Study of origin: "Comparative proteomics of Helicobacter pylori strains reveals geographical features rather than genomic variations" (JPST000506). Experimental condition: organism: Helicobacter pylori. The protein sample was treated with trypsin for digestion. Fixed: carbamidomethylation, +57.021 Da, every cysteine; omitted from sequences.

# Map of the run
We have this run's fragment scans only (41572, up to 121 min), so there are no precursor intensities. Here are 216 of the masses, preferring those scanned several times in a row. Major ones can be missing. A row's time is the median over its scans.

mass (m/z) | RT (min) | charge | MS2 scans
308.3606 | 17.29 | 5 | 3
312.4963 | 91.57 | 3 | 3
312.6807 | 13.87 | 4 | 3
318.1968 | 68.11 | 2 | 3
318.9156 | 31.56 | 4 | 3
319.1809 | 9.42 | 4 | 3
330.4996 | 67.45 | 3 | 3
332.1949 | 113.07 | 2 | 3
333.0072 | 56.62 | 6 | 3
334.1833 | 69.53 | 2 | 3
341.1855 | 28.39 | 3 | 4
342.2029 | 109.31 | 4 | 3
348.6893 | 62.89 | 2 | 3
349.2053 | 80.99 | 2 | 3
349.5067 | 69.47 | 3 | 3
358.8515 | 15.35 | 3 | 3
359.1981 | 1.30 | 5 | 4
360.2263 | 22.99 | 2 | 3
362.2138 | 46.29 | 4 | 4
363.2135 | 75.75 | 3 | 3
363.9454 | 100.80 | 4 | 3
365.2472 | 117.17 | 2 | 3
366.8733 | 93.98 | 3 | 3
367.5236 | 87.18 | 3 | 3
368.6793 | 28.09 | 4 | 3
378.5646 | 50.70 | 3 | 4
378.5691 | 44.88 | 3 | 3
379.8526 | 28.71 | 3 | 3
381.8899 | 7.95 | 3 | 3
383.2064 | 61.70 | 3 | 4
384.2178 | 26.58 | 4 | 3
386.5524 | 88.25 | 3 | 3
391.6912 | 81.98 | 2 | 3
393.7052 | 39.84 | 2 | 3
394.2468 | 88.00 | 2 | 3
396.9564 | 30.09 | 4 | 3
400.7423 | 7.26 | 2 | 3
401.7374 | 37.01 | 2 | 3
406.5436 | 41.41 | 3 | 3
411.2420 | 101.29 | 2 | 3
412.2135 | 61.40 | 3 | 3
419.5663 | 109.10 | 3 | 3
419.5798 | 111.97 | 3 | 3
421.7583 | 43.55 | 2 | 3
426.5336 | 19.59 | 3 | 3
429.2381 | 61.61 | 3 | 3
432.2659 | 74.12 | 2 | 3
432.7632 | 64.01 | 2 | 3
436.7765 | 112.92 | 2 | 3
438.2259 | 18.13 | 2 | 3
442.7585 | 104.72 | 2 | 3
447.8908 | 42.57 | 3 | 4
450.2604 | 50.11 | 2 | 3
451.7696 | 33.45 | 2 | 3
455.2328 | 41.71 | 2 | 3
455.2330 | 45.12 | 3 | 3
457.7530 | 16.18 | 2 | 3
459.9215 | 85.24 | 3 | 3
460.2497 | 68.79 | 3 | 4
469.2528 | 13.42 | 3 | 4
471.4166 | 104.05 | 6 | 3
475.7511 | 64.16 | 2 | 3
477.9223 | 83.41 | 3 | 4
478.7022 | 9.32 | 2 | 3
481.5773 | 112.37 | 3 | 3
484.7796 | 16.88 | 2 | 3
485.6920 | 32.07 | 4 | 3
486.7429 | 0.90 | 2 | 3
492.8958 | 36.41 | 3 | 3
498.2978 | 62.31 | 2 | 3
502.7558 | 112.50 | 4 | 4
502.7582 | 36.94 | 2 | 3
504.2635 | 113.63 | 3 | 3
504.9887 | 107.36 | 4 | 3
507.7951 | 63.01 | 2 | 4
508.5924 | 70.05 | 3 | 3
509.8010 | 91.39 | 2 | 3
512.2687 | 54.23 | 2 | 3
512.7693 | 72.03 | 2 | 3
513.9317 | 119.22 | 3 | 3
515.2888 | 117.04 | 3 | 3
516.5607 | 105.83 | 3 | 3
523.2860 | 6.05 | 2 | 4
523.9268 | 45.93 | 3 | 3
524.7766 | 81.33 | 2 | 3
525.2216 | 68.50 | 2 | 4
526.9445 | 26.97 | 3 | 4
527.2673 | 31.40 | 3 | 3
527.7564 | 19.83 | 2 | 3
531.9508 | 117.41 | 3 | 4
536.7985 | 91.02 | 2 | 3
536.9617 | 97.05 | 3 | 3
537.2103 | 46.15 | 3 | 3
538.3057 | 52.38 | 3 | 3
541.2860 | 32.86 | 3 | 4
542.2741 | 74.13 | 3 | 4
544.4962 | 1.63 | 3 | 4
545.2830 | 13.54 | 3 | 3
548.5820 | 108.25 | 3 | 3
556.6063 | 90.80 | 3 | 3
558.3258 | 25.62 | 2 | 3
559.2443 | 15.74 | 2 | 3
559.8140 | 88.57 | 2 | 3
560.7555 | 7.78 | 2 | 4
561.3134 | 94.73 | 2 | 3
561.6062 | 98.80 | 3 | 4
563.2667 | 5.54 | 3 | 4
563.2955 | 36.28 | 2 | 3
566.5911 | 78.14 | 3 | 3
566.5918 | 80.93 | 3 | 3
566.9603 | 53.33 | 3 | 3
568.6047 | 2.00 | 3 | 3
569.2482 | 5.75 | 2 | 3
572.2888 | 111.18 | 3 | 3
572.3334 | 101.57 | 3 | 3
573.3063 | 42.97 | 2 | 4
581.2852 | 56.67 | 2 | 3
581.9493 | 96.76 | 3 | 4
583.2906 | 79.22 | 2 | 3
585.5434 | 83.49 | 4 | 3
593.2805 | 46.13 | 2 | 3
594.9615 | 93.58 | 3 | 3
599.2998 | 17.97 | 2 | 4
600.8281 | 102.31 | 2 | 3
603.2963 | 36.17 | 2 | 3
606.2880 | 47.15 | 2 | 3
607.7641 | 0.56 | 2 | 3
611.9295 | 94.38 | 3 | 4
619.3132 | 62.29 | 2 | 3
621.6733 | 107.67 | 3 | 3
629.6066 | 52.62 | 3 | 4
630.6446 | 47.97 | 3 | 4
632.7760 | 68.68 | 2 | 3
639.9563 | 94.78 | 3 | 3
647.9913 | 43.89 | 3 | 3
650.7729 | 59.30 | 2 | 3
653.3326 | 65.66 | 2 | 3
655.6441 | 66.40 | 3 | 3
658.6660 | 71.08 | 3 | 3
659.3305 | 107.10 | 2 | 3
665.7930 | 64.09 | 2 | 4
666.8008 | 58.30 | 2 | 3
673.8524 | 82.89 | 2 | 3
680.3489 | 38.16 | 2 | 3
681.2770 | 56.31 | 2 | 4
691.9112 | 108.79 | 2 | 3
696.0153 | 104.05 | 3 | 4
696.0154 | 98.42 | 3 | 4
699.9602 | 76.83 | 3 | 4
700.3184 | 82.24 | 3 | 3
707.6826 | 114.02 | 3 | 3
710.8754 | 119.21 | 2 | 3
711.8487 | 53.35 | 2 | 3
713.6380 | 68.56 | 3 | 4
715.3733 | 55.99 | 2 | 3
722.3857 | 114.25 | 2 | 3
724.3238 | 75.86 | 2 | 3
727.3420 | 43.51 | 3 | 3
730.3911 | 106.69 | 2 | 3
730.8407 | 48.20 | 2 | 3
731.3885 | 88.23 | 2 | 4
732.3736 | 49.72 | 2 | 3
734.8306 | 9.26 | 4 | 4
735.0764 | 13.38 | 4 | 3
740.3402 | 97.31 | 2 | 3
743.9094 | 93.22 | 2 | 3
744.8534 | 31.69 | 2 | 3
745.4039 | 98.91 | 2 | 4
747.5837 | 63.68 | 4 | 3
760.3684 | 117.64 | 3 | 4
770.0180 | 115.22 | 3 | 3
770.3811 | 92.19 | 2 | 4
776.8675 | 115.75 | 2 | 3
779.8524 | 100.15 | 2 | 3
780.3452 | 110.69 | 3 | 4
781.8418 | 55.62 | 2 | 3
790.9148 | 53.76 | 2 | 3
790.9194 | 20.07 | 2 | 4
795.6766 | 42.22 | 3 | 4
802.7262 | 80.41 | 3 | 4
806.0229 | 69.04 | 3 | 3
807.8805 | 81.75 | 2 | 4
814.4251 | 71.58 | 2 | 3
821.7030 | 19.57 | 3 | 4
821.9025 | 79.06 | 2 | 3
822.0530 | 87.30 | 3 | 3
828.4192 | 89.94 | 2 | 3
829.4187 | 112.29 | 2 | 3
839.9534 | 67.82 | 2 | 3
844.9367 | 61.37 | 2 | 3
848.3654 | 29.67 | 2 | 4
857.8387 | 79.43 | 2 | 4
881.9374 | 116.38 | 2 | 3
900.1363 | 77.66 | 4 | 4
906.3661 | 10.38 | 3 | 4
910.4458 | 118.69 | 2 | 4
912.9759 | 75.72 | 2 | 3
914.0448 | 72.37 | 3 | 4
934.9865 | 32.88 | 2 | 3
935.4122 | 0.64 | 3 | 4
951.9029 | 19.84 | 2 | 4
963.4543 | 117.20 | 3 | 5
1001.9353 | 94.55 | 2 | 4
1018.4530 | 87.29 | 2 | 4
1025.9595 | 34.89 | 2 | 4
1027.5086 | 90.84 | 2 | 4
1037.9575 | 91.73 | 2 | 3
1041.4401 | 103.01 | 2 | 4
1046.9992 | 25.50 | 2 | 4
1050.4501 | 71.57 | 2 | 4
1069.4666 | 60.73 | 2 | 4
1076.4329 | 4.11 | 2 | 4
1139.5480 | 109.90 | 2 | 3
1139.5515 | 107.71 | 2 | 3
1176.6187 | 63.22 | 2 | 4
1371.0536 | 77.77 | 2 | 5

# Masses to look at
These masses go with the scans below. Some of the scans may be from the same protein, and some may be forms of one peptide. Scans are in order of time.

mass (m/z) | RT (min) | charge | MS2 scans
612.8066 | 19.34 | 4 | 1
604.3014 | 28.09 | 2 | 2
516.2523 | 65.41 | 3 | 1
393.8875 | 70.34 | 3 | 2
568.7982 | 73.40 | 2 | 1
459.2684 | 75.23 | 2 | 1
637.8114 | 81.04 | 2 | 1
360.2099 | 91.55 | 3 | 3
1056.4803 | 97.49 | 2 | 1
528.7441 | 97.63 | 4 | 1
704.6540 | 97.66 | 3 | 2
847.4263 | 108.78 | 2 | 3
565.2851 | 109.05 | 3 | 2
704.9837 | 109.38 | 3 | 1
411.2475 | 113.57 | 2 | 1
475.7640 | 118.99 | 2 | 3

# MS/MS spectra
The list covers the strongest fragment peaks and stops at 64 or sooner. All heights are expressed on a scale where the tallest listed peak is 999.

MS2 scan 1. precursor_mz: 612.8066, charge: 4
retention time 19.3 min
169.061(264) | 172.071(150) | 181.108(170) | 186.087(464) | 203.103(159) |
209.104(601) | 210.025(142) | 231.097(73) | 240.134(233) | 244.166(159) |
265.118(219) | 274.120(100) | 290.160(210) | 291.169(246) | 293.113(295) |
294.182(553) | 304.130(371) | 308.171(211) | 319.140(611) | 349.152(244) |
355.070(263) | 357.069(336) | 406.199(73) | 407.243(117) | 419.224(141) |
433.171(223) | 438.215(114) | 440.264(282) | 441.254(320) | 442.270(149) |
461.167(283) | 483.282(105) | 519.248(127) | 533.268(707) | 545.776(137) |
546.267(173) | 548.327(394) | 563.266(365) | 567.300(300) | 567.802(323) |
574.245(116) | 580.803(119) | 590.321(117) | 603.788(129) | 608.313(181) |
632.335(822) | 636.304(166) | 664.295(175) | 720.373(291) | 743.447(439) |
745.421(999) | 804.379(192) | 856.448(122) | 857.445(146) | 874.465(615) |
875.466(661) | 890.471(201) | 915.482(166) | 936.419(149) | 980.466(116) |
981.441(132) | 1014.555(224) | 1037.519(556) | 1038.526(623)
Interpretation: unassigned

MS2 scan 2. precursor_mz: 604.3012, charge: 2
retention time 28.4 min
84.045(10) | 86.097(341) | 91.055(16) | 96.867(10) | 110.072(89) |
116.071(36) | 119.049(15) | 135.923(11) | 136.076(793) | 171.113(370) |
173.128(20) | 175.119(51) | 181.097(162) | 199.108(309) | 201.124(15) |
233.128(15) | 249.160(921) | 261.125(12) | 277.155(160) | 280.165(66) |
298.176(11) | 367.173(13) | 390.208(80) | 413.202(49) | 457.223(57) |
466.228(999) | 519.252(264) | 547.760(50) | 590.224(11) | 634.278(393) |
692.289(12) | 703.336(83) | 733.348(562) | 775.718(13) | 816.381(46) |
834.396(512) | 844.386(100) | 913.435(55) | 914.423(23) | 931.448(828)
Interpretation: IYPTVDENTR
Probability correct: 0.99
Runners-up: none
Peak identities: 466.228 [y8(2+)] | 249.160 [a2] | 931.448 [y8] | 136.076 [imm. Y] | 733.348 [y6] | 834.396 [y7] | 634.278 [y5] | 171.113 [internal PT-CO] | 86.097 [imm. L/I] | 199.108 [internal PT] | 519.252 [y4] | 181.097 [internal PT-H2O] | 277.155 [b2] | 390.208 [y3] | 280.165 [internal PTV-H2O] | 457.223 [y8-H2O(2+)] | 913.435 [y8-H2O] | 175.119 [y1] | 547.760 [y9(2+)] | 413.202 [internal PTVD] | 816.381 [y7-H2O] | 914.423 [b8-H2O] | 173.128 [internal TV-CO] | 233.128 [internal YP-CO] | 201.124 [internal TV] | 261.125 [internal YP] | 298.176 [internal PTV] | 84.045 [imm. E-H2O]

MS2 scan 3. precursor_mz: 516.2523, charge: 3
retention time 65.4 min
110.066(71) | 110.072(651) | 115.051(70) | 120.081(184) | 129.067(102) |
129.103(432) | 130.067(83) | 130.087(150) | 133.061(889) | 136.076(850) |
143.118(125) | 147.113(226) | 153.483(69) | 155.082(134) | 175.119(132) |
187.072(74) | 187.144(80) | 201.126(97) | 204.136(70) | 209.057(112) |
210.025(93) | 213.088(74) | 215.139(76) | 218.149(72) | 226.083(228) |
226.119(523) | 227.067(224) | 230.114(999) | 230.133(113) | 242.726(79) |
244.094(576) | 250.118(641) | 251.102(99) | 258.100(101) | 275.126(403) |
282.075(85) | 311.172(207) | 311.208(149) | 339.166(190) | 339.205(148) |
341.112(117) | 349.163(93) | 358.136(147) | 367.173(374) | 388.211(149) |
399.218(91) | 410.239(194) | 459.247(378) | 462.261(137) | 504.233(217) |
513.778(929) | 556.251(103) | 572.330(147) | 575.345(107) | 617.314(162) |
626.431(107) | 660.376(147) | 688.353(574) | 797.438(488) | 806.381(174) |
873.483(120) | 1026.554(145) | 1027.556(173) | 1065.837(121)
Interpretation: unknown

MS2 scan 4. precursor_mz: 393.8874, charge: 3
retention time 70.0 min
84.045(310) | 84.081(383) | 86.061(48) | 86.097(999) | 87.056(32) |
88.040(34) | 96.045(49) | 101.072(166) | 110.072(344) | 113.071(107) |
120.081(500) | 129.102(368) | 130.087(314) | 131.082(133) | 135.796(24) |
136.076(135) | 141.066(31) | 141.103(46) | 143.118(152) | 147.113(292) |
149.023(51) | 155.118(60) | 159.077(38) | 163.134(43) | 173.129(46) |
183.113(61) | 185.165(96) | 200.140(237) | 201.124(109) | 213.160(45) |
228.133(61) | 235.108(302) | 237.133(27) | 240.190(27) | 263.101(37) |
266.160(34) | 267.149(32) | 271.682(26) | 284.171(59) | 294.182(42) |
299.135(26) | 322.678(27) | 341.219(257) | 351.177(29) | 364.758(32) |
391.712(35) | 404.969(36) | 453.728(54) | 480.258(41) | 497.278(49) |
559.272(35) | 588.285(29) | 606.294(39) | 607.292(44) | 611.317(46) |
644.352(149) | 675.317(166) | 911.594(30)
Interpretation: no reliable match

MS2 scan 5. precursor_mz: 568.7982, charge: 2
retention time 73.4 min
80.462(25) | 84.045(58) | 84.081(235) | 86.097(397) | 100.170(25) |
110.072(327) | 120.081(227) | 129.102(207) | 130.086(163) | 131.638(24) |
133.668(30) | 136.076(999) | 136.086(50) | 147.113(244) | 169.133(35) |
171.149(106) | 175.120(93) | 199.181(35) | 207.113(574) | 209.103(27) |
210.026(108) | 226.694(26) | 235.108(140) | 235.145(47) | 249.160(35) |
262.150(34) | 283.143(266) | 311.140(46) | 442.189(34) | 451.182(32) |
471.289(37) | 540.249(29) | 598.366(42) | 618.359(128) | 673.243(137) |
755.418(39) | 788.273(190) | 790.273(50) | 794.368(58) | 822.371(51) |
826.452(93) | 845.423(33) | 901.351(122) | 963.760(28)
Interpretation: YFAHFAGPVK
Probability correct: 0.99
Runners-up: none
Peak identities: 136.076 [imm. Y] | 110.072 [imm. H] | 283.143 [a2] | 147.113 [y1] | 84.081 [imm. K-NH3] | 120.081 [imm. F] | 129.102 [y1-H2O] | 130.086 [y1-NH3] | 618.359 [y6] | 826.452 [y8] | 794.368 [b7] | 311.140 [b2] | 755.418 [y7] | 471.289 [y5] | 209.103 [internal AH]

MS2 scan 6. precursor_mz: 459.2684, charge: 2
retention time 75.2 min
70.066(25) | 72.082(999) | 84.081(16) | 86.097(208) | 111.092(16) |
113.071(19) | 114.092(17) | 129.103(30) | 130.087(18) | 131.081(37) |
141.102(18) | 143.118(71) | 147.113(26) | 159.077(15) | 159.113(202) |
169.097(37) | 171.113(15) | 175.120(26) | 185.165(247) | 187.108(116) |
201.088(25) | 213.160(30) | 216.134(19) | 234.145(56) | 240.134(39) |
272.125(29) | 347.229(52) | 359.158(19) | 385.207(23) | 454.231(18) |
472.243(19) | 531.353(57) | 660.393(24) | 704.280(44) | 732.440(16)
Interpretation: VSAEALLSK
Probability correct: 0.99
Runners-up: none
Peak identities: 72.082 [imm. V] | 86.097 [imm. L/I] | 159.113 [a2] | 187.108 [b2] | 531.353 [y5] | 234.145 [y2] | 347.229 [y3] | 240.134 [b3-H2O] | 131.081 [internal SA-CO] | 169.097 [b2-H2O] | 129.103 [y1-H2O] | 272.125 [internal AEA] | 147.113 [y1] | 201.088 [internal AE] | 660.393 [y6] | 385.207 [internal AEAL] | 216.134 [y2-H2O] | 359.158 [internal SAEA] | 130.087 [y1-NH3] | 84.081 [imm. K-NH3] | 159.077 [internal SA]

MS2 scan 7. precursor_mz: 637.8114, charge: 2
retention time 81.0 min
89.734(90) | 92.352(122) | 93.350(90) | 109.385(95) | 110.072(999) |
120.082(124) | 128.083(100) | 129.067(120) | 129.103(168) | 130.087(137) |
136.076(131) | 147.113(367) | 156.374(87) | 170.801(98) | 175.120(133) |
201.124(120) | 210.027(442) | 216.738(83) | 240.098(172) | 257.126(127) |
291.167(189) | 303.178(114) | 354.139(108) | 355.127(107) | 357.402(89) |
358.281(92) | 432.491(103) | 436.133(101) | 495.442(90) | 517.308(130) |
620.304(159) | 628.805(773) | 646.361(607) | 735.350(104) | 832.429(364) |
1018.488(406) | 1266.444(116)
Interpretation: no confident match

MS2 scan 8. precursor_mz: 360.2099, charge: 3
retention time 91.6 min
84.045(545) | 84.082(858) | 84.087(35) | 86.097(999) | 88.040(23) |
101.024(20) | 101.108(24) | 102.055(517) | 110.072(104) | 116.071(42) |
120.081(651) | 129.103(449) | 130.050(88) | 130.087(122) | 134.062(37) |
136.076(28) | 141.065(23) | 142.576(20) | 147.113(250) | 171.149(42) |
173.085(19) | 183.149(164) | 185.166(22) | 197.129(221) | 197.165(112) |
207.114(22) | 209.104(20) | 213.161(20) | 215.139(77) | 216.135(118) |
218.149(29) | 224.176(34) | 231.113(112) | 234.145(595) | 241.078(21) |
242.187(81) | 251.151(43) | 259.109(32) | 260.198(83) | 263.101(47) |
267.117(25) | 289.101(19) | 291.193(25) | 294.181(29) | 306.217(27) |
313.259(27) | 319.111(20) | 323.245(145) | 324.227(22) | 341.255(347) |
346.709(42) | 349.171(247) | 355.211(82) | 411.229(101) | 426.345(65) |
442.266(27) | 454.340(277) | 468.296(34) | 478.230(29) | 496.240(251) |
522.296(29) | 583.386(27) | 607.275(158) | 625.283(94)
Interpretation: KLVIEFDSK
Probability correct: 0.99
Runners-up: none
Peak identities: 86.097 [imm. L/I] | 84.082 [imm. K-NH3] | 120.081 [imm. F] | 234.145 [y2] | 84.045 [imm. E-H2O] | 102.055 [imm. E] | 129.103 [y1-H2O] | 341.255 [b3] | 454.340 [b4] | 496.240 [y4] | 147.113 [y1] | 349.171 [y3] | 607.275 [y5-H2O] | 323.245 [b3-H2O] | 130.087 [y1-NH3] | 216.135 [y2-H2O] | 625.283 [y5] | 242.187 [b2] | 426.345 [a4] | 263.101 [internal FD] | 224.176 [b2-H2O] | 478.230 [y4-H2O] | 313.259 [a3] | 583.386 [b5] | 101.108 [a1] | 88.040 [imm. D] | 324.227 [b3-NH3] | 185.166 [internal LV-CO] | 213.161 [internal LV]

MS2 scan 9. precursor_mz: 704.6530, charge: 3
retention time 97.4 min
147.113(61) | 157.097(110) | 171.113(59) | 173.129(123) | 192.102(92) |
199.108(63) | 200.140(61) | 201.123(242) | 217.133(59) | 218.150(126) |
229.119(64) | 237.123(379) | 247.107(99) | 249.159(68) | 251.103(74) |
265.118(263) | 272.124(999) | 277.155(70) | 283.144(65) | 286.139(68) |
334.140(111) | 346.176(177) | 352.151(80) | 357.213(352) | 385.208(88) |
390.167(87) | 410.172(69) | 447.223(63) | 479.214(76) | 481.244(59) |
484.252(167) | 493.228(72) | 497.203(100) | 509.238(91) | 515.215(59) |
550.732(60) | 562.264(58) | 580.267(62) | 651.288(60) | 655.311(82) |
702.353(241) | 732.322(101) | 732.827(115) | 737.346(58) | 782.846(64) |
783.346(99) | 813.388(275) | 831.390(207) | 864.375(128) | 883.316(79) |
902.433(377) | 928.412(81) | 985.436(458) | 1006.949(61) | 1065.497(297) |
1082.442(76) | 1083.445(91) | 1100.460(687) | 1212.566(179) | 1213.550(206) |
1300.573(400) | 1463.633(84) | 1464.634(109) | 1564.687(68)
Interpretation: VGDIYTYSIDGDSNQHEAK
Probability correct: 0.99
Runners-up: none
Peak identities: 272.124 [b3] | 1100.460 [y10] | 985.436 [y9] | 1300.573 [y12] | 237.123 [internal YT-CO] | 357.213 [a4] | 813.388 [y7] | 265.118 [internal YT] | 201.123 [y2-NH3] | 1213.550 [y11] | 484.252 [y4] | 864.375 [y15(2+)] | 218.150 [y2] | 732.827 [y13(2+) isotope] | 334.140 [internal TYS-H2O] | 157.097 [b2] | 1464.634 [y13 isotope] | 732.322 [y13(2+)] | 247.107 [internal YT-H2O] | 783.346 [y14(2+) isotope] | 1083.445 [y10-NH3] | 385.208 [b4] | 1463.633 [y13] | 928.412 [y8] | 352.151 [internal TYS] | 1082.442 [y10-H2O] | 479.214 [internal YSID] | 251.103 [internal YS] | 493.228 [internal DIYT] | 277.155 [internal IY] | 249.159 [internal IY-CO] | 1564.687 [y14] | 286.139 [internal GDI] | 229.119 [internal DI] | 782.846 [y14(2+)] | 200.140 [y2-H2O] | 1006.949 [y18(2+)] | 147.113 [y1] | 550.732 [y10(2+)] | 515.215 [internal YTYS]

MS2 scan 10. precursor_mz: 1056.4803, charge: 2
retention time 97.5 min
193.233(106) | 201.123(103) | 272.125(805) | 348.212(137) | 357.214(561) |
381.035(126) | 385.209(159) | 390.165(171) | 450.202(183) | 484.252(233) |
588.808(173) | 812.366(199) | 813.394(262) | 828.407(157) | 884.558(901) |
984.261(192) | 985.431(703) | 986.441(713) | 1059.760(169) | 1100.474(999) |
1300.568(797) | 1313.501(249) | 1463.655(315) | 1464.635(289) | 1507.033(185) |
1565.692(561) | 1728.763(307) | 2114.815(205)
Same neutral mass as scan 9, in a different charge state and at about the same time. The peaks in common include scan 9's b3, b4, y4, y7, y9, y10, y12 and y13.
Interpretation: VGDIYTYSIDGDSNQHEAK
Probability correct: 0.90
Runners-up: none
Peak identities: 1100.474 [y10] | 272.125 [b3] | 1300.568 [y12] | 986.441 [y9 isotope] | 985.431 [y9] | 357.214 [a4] | 1463.655 [y13] | 813.394 [y7] | 484.252 [y4] | 812.366 [b7] | 385.209 [b4] | 201.123 [y2-NH3]

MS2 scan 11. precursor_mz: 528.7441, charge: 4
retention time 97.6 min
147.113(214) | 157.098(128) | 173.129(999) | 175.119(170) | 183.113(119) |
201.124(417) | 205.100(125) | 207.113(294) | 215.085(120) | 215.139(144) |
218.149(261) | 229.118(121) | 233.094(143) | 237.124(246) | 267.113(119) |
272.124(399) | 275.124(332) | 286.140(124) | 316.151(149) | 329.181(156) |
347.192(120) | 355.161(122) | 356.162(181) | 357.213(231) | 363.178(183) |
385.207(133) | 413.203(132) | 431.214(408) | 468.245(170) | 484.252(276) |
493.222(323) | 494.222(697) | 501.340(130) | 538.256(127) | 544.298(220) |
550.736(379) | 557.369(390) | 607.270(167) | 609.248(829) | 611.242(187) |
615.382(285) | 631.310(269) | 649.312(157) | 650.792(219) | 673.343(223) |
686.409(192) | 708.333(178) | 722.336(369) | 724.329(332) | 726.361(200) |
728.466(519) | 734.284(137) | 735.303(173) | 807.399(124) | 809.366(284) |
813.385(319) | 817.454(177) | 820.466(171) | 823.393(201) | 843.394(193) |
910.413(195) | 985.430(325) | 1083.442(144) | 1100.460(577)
The same neutral mass as scan 10, in a different charge state and at about the same time. The peaks in common include scan 10's b3, b4, y4, y7, y9 and y10.
Interpretation: VGDIYTYSIDGDSNQHEAK
Probability correct: 0.99
Runners-up: none
Peak identities: 1100.460 [y10] | 201.124 [y2-NH3] | 272.124 [b3] | 550.736 [y10(2+)] | 985.430 [y9] | 493.222 [y9(2+)] | 813.385 [y7] | 484.252 [y4] | 631.310 [b6-H2O] | 218.149 [y2] | 357.213 [a4] | 650.792 [y12(2+)] | 147.113 [y1] | 726.361 [y6] | 910.413 [y8-H2O] | 708.333 [y6-H2O] | 607.270 [y11(2+)] | 649.312 [b6] | 329.181 [y3-H2O] | 316.151 [internal SID] | 1083.442 [y10-NH3] | 385.207 [b4] | 157.098 [b2] | 286.140 [internal GDI] | 355.161 [y6-NH3(2+)] | 347.192 [y3]

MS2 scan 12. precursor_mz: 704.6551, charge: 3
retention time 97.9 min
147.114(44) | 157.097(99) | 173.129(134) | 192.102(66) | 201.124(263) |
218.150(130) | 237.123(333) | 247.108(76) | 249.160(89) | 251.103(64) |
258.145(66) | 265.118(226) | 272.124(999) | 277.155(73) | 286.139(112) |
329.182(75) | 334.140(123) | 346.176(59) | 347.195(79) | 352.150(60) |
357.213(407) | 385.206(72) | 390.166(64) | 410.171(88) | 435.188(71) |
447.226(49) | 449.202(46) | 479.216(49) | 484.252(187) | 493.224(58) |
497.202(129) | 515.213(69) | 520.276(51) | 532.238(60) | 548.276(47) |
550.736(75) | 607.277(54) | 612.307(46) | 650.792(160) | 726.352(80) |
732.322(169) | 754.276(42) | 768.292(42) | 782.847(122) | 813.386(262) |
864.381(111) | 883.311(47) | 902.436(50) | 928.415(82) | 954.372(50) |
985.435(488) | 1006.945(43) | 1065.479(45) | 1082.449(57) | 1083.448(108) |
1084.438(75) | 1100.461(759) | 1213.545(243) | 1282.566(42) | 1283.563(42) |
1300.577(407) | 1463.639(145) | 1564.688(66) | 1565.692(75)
The same neutral mass as scan 10, in a different charge state and at about the same time. The peaks in common include scan 10's b3, b4, y4, y7, y9, y10, y12 and y13.
Interpretation: VGDIYTYSIDGDSNQHEAK
Probability correct: 0.99
Runners-up: none
Peak identities: 272.124 [b3] | 1100.461 [y10] | 985.435 [y9] | 357.213 [a4] | 1300.577 [y12] | 237.123 [internal YT-CO] | 201.124 [y2-NH3] | 813.386 [y7] | 1213.545 [y11] | 265.118 [internal YT] | 484.252 [y4] | 732.322 [y13(2+)] | 650.792 [y12(2+)] | 1463.639 [y13] | 218.150 [y2] | 334.140 [internal TYS-H2O] | 782.847 [y14(2+)] | 286.139 [internal GDI] | 864.381 [y15(2+)] | 157.097 [b2] | 249.160 [internal IY-CO] | 928.415 [y8] | 726.352 [y6] | 347.195 [y3] | 247.108 [internal YT-H2O] | 329.182 [y3-H2O] | 550.736 [y10(2+)] | 1565.692 [y14 isotope] | 277.155 [internal IY] | 385.206 [b4] | 515.213 [internal YTYS] | 1564.688 [y14] | 251.103 [internal YS] | 352.150 [internal TYS] | 493.224 [y9(2+)] | 1082.449 [y10-H2O] | 607.277 [y11(2+)] | 520.276 [a5] | 479.216 [internal YSID] | 548.276 [b5] | 449.202 [internal GDIY] | 612.307 [y5] | 147.114 [y1] | 1006.945 [y18(2+)] | 1283.563 [y12-H2O isotope] | 1282.566 [y12-H2O]

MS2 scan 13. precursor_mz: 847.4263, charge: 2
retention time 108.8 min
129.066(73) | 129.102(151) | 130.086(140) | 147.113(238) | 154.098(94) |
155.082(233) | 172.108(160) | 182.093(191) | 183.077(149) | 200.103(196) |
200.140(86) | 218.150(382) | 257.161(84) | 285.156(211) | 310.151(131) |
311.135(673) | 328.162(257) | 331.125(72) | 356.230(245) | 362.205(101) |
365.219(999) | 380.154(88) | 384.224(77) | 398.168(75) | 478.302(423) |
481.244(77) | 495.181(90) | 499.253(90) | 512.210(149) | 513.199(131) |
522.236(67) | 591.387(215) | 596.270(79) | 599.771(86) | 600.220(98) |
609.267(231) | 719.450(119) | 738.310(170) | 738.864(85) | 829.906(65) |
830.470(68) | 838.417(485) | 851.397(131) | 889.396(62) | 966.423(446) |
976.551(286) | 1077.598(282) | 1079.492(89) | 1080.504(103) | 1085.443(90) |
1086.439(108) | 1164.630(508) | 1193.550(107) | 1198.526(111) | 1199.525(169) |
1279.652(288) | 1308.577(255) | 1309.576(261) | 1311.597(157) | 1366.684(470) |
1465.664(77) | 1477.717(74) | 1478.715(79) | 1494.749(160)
Interpretation: QAQSDSTEQQLIFAK
Probability correct: 0.99
Runners-up: none
Peak identities: 365.219 [y3] | 311.135 [b3-NH3] | 1164.630 [y10] | 838.417 [precursor-H2O(2+)] | 1366.684 [y12] | 478.302 [y4] | 218.150 [y2] | 1279.652 [y11] | 976.551 [y8] | 1077.598 [y9] | 328.162 [b3] | 147.113 [y1] | 591.387 [y5] | 200.103 [b2] | 182.093 [b2-H2O] | 1199.525 [b11-NH3] | 172.108 [a2] | 1494.749 [y13] | 129.102 [y1-H2O] | 512.210 [b5-H2O] | 183.077 [b2-NH3] | 130.086 [y1-NH3] | 310.151 [b3-H2O] | 513.199 [b5-NH3] | 719.450 [y6] | 1198.526 [b11-H2O] | 1086.439 [b10-NH3] | 600.220 [b6-NH3] | 1085.443 [b10-H2O] | 200.140 [y2-H2O] | 738.864 [y13-H2O(2+)] | 1478.715 [y13-NH3 isotope] | 398.168 [b4-NH3] | 1477.717 [y13-NH3] | 331.125 [internal QSD] | 830.470 [y7-NH3]
Likely co-fragmented peptide: AGVGVDNIDLESCSQK, 2+, precursor 846.40. Ions: 129.066 [b2] | 285.156 [b4] | 362.205 [y3] | 384.224 [b5] | 499.253 [b6] | 522.236 [y4] | 609.267 [y5] | 738.310 [y6] | 851.397 [y7] | 966.423 [y8] | 1193.550 [y10] | 1308.577 [y11]

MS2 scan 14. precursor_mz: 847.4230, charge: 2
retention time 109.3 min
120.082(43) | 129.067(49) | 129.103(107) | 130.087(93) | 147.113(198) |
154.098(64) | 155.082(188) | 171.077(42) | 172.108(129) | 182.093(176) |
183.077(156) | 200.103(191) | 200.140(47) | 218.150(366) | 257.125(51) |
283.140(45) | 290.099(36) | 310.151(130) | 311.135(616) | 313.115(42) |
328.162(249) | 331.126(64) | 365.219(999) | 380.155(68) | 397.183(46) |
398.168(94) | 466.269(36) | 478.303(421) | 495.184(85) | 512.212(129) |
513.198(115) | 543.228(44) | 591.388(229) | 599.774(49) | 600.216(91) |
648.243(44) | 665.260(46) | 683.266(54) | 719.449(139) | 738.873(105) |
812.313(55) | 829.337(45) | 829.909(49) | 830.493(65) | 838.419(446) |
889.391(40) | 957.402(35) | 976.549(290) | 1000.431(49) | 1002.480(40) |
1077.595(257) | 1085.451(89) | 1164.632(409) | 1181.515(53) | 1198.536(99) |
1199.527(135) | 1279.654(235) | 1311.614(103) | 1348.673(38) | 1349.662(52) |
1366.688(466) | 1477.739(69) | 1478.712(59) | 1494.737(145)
Same precursor as scan 13. Recurring here: scan 13's y5, y6, y8, y9, y10, y11, y12 and y13.
Interpretation: QAQSDSTEQQLIFAK
Probability correct: 0.99
Runners-up: none
Peak identities: 365.219 [y3] | 311.135 [b3-NH3] | 1366.688 [y12] | 838.419 [precursor-H2O(2+)] | 478.303 [y4] | 1164.632 [y10] | 218.150 [y2] | 976.549 [y8] | 1077.595 [y9] | 328.162 [b3] | 1279.654 [y11] | 591.388 [y5] | 147.113 [y1] | 200.103 [b2] | 182.093 [b2-H2O] | 183.077 [b2-NH3] | 1494.737 [y13] | 719.449 [y6] | 1199.527 [b11-NH3] | 310.151 [b3-H2O] | 172.108 [a2] | 512.212 [b5-H2O] | 513.198 [b5-NH3] | 129.103 [y1-H2O] | 738.873 [y13-H2O(2+)] | 1311.614 [b12-H2O] | 1198.536 [b11-H2O] | 398.168 [b4-NH3] | 130.087 [y1-NH3] | 1085.451 [b10-H2O] | 331.126 [internal QSD] | 1349.662 [y12-NH3] | 257.125 [internal QQ] | 200.140 [y2-H2O] | 397.183 [b4-H2O] | 829.337 [b8-H2O] | 120.082 [imm. F] | 313.115 [internal QSD-H2O] | 1348.673 [y12-H2O] | 290.099 [internal SDS]

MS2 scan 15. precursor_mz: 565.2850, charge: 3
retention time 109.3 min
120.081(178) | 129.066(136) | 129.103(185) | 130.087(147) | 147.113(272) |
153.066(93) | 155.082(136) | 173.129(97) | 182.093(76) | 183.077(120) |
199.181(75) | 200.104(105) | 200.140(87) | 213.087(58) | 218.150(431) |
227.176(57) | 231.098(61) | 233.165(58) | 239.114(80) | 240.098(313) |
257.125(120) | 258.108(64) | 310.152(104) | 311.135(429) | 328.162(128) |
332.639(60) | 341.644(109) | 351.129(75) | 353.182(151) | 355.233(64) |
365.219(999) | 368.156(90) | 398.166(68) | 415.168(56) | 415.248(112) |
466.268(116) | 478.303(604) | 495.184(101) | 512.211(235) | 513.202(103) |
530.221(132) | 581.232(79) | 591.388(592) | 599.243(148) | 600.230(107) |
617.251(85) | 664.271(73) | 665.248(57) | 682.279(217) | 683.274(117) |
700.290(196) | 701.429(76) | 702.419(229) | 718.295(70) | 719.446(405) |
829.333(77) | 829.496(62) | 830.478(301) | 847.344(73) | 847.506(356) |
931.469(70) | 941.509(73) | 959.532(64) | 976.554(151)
The same neutral mass as scan 14, in a different charge state and at about the same time. The peaks in common include scan 14's b3, y1, y2, y3, y4, y5, y6 and y8.
Interpretation: QAQSDSTEQQLIFAK
Probability correct: 0.99
Runners-up: none
Peak identities: 365.219 [y3] | 478.303 [y4] | 591.388 [y5] | 218.150 [y2] | 311.135 [b3-NH3] | 719.446 [y6] | 847.506 [y7] | 240.098 [internal EQ-H2O] | 830.478 [y7-NH3] | 147.113 [y1] | 512.211 [b5-H2O] | 702.419 [y6-NH3] | 700.290 [b7-H2O] | 129.103 [y1-H2O] | 120.081 [imm. F] | 976.554 [y8] | 599.243 [b6-H2O] | 130.087 [y1-NH3] | 530.221 [b5] | 328.162 [b3] | 257.125 [internal QQ] | 183.077 [b2-NH3] | 600.230 [b6-NH3] | 200.104 [b2] | 310.152 [b3-H2O] | 200.140 [y2-H2O] | 617.251 [b6] | 829.333 [b8-H2O] | 182.093 [b2-H2O] | 199.181 [internal LI-CO] | 847.344 [b8] | 718.295 [b7] | 398.166 [b4-NH3] | 258.108 [internal EQ] | 355.233 [internal QLI] | 231.098 [internal TE] | 213.087 [internal TE-H2O] | 227.176 [internal LI]

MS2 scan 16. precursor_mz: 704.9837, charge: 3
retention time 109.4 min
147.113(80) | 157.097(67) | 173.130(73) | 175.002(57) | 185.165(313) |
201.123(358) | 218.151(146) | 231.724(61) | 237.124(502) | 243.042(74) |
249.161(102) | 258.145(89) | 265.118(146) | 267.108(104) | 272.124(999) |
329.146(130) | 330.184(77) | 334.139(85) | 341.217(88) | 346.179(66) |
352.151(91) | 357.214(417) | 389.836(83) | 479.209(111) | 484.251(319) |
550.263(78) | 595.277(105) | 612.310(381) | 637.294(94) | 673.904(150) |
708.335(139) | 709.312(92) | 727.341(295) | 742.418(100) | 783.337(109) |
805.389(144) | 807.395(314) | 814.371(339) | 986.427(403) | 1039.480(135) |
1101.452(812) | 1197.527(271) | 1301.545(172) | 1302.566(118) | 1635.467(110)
Compared with scan 11, the neutral mass is about 0.98 Da heavier. The peaks in common include scan 11's b2, b3, y1, y2 and y4. Shifted by that mass: that scan's y6 to 727.341, y7 to 814.371, y9 to 986.427, y10 to 1101.452.
Interpretation: VGDIYTYSIDGDSN(+0.98)QHEAK
Probability correct: 0.90
Runners-up: VGDIYTYSIDGDSNQ(+0.98)HEAK [0.05]
Same sequence; the site is what is uncertain.
Peak identities (first sequence): 272.124 [b3] | 1101.452 [y10] | 237.124 [internal YT-CO] | 986.427 [y9] | 612.310 [y5] | 201.123 [y2-NH3] | 814.371 [y7] | 484.251 [y4] | 727.341 [y6] | 218.151 [y2] | 265.118 [internal YT] | 783.337 [y14(2+)] | 595.277 [y5-NH3] | 267.108 [internal HE] | 352.151 [internal TYS] | 334.139 [internal TYS-H2O] | 147.113 [y1] | 157.097 [b2]

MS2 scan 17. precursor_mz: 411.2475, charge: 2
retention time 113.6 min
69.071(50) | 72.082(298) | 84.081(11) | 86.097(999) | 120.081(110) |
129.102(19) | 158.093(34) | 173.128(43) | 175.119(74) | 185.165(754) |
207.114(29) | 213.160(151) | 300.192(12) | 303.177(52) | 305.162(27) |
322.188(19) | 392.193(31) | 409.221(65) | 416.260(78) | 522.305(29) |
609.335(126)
Interpretation: IVSLSFR
Probability correct: 0.99
Runners-up: none
Peak identities: 86.097 [imm. L/I] | 185.165 [a2] | 72.082 [imm. V] | 213.160 [b2] | 609.335 [y5] | 120.081 [imm. F] | 175.119 [y1] | 409.221 [y3] | 158.093 [y1-NH3] | 392.193 [y3-NH3] | 522.305 [y4] | 305.162 [y2-NH3] | 322.188 [y2] | 300.192 [b3]

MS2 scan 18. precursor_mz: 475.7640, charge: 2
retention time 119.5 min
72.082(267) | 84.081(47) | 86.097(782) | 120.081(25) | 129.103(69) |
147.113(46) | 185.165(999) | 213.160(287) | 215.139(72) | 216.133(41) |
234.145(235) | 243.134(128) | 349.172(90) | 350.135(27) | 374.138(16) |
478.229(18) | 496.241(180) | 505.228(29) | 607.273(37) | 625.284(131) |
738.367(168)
Compared with scan 8, the neutral mass is about 128.09 Da lighter. Shared peaks include scan 8's y1, y2, y3, y4 and y5. Shifted by that mass: scan 8's b3 to 213.160 (b2 here).
Interpretation: LVIEFDSK
Probability correct: 0.99
Runners-up: none
Peak identities: 185.165 [a2] | 86.097 [imm. L/I] | 213.160 [b2] | 72.082 [imm. V] | 234.145 [y2] | 496.241 [y4] | 738.367 [y6] | 625.284 [y5] | 243.134 [internal IE] | 349.172 [y3] | 215.139 [internal IE-CO] | 129.103 [y1-H2O] | 84.081 [imm. K-NH3] | 147.113 [y1] | 216.133 [y2-H2O] | 607.273 [y5-H2O] | 505.228 [internal IEFD] | 350.135 [internal FDS] | 120.081 [imm. F] | 478.229 [y4-H2O]

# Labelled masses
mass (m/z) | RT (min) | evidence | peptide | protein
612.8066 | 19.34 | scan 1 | unknown | -
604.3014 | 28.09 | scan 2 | IYPTVDENTR | hefB
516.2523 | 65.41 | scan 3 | unknown | -
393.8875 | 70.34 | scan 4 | unknown | -
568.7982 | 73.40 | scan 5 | YFAHFAGPVK | atpB
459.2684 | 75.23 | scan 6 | VSAEALLSK | hefB
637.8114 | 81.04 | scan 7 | unknown | -
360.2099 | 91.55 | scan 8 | KLVIEFDSK | hefB
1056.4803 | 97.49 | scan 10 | VGDIYTYSIDGDSNQHEAK | hefB
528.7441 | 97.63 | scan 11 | VGDIYTYSIDGDSNQHEAK | hefB
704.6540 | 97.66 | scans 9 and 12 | VGDIYTYSIDGDSNQHEAK | hefB
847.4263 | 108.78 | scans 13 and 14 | QAQSDSTEQQLIFAK | hefB
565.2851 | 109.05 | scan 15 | QAQSDSTEQQLIFAK | hefB
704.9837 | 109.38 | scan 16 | VGDIYTYSIDGDSN(+0.98)QHEAK (site uncertain) | hefB
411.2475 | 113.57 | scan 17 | IVSLSFR | atpB
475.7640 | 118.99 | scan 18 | LVIEFDSK | hefB

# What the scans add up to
- Scans 2, 6, 8, 9, 10, 11, 12, 13, 14, 15, 16 and 18: 6 peptides of Efflux RND transporter periplasmic adaptor subunit HefB (hefB, A0AAE7DTW9). These scans cover residues 70-84, 163-171, 178-196, 200-209 and 211-219 of its 234 residues.
- Scans 5 and 17: 2 peptides of ATP synthase subunit a (atpB, P56085). These scans cover residues 133-142 and 160-166 of its 226 residues.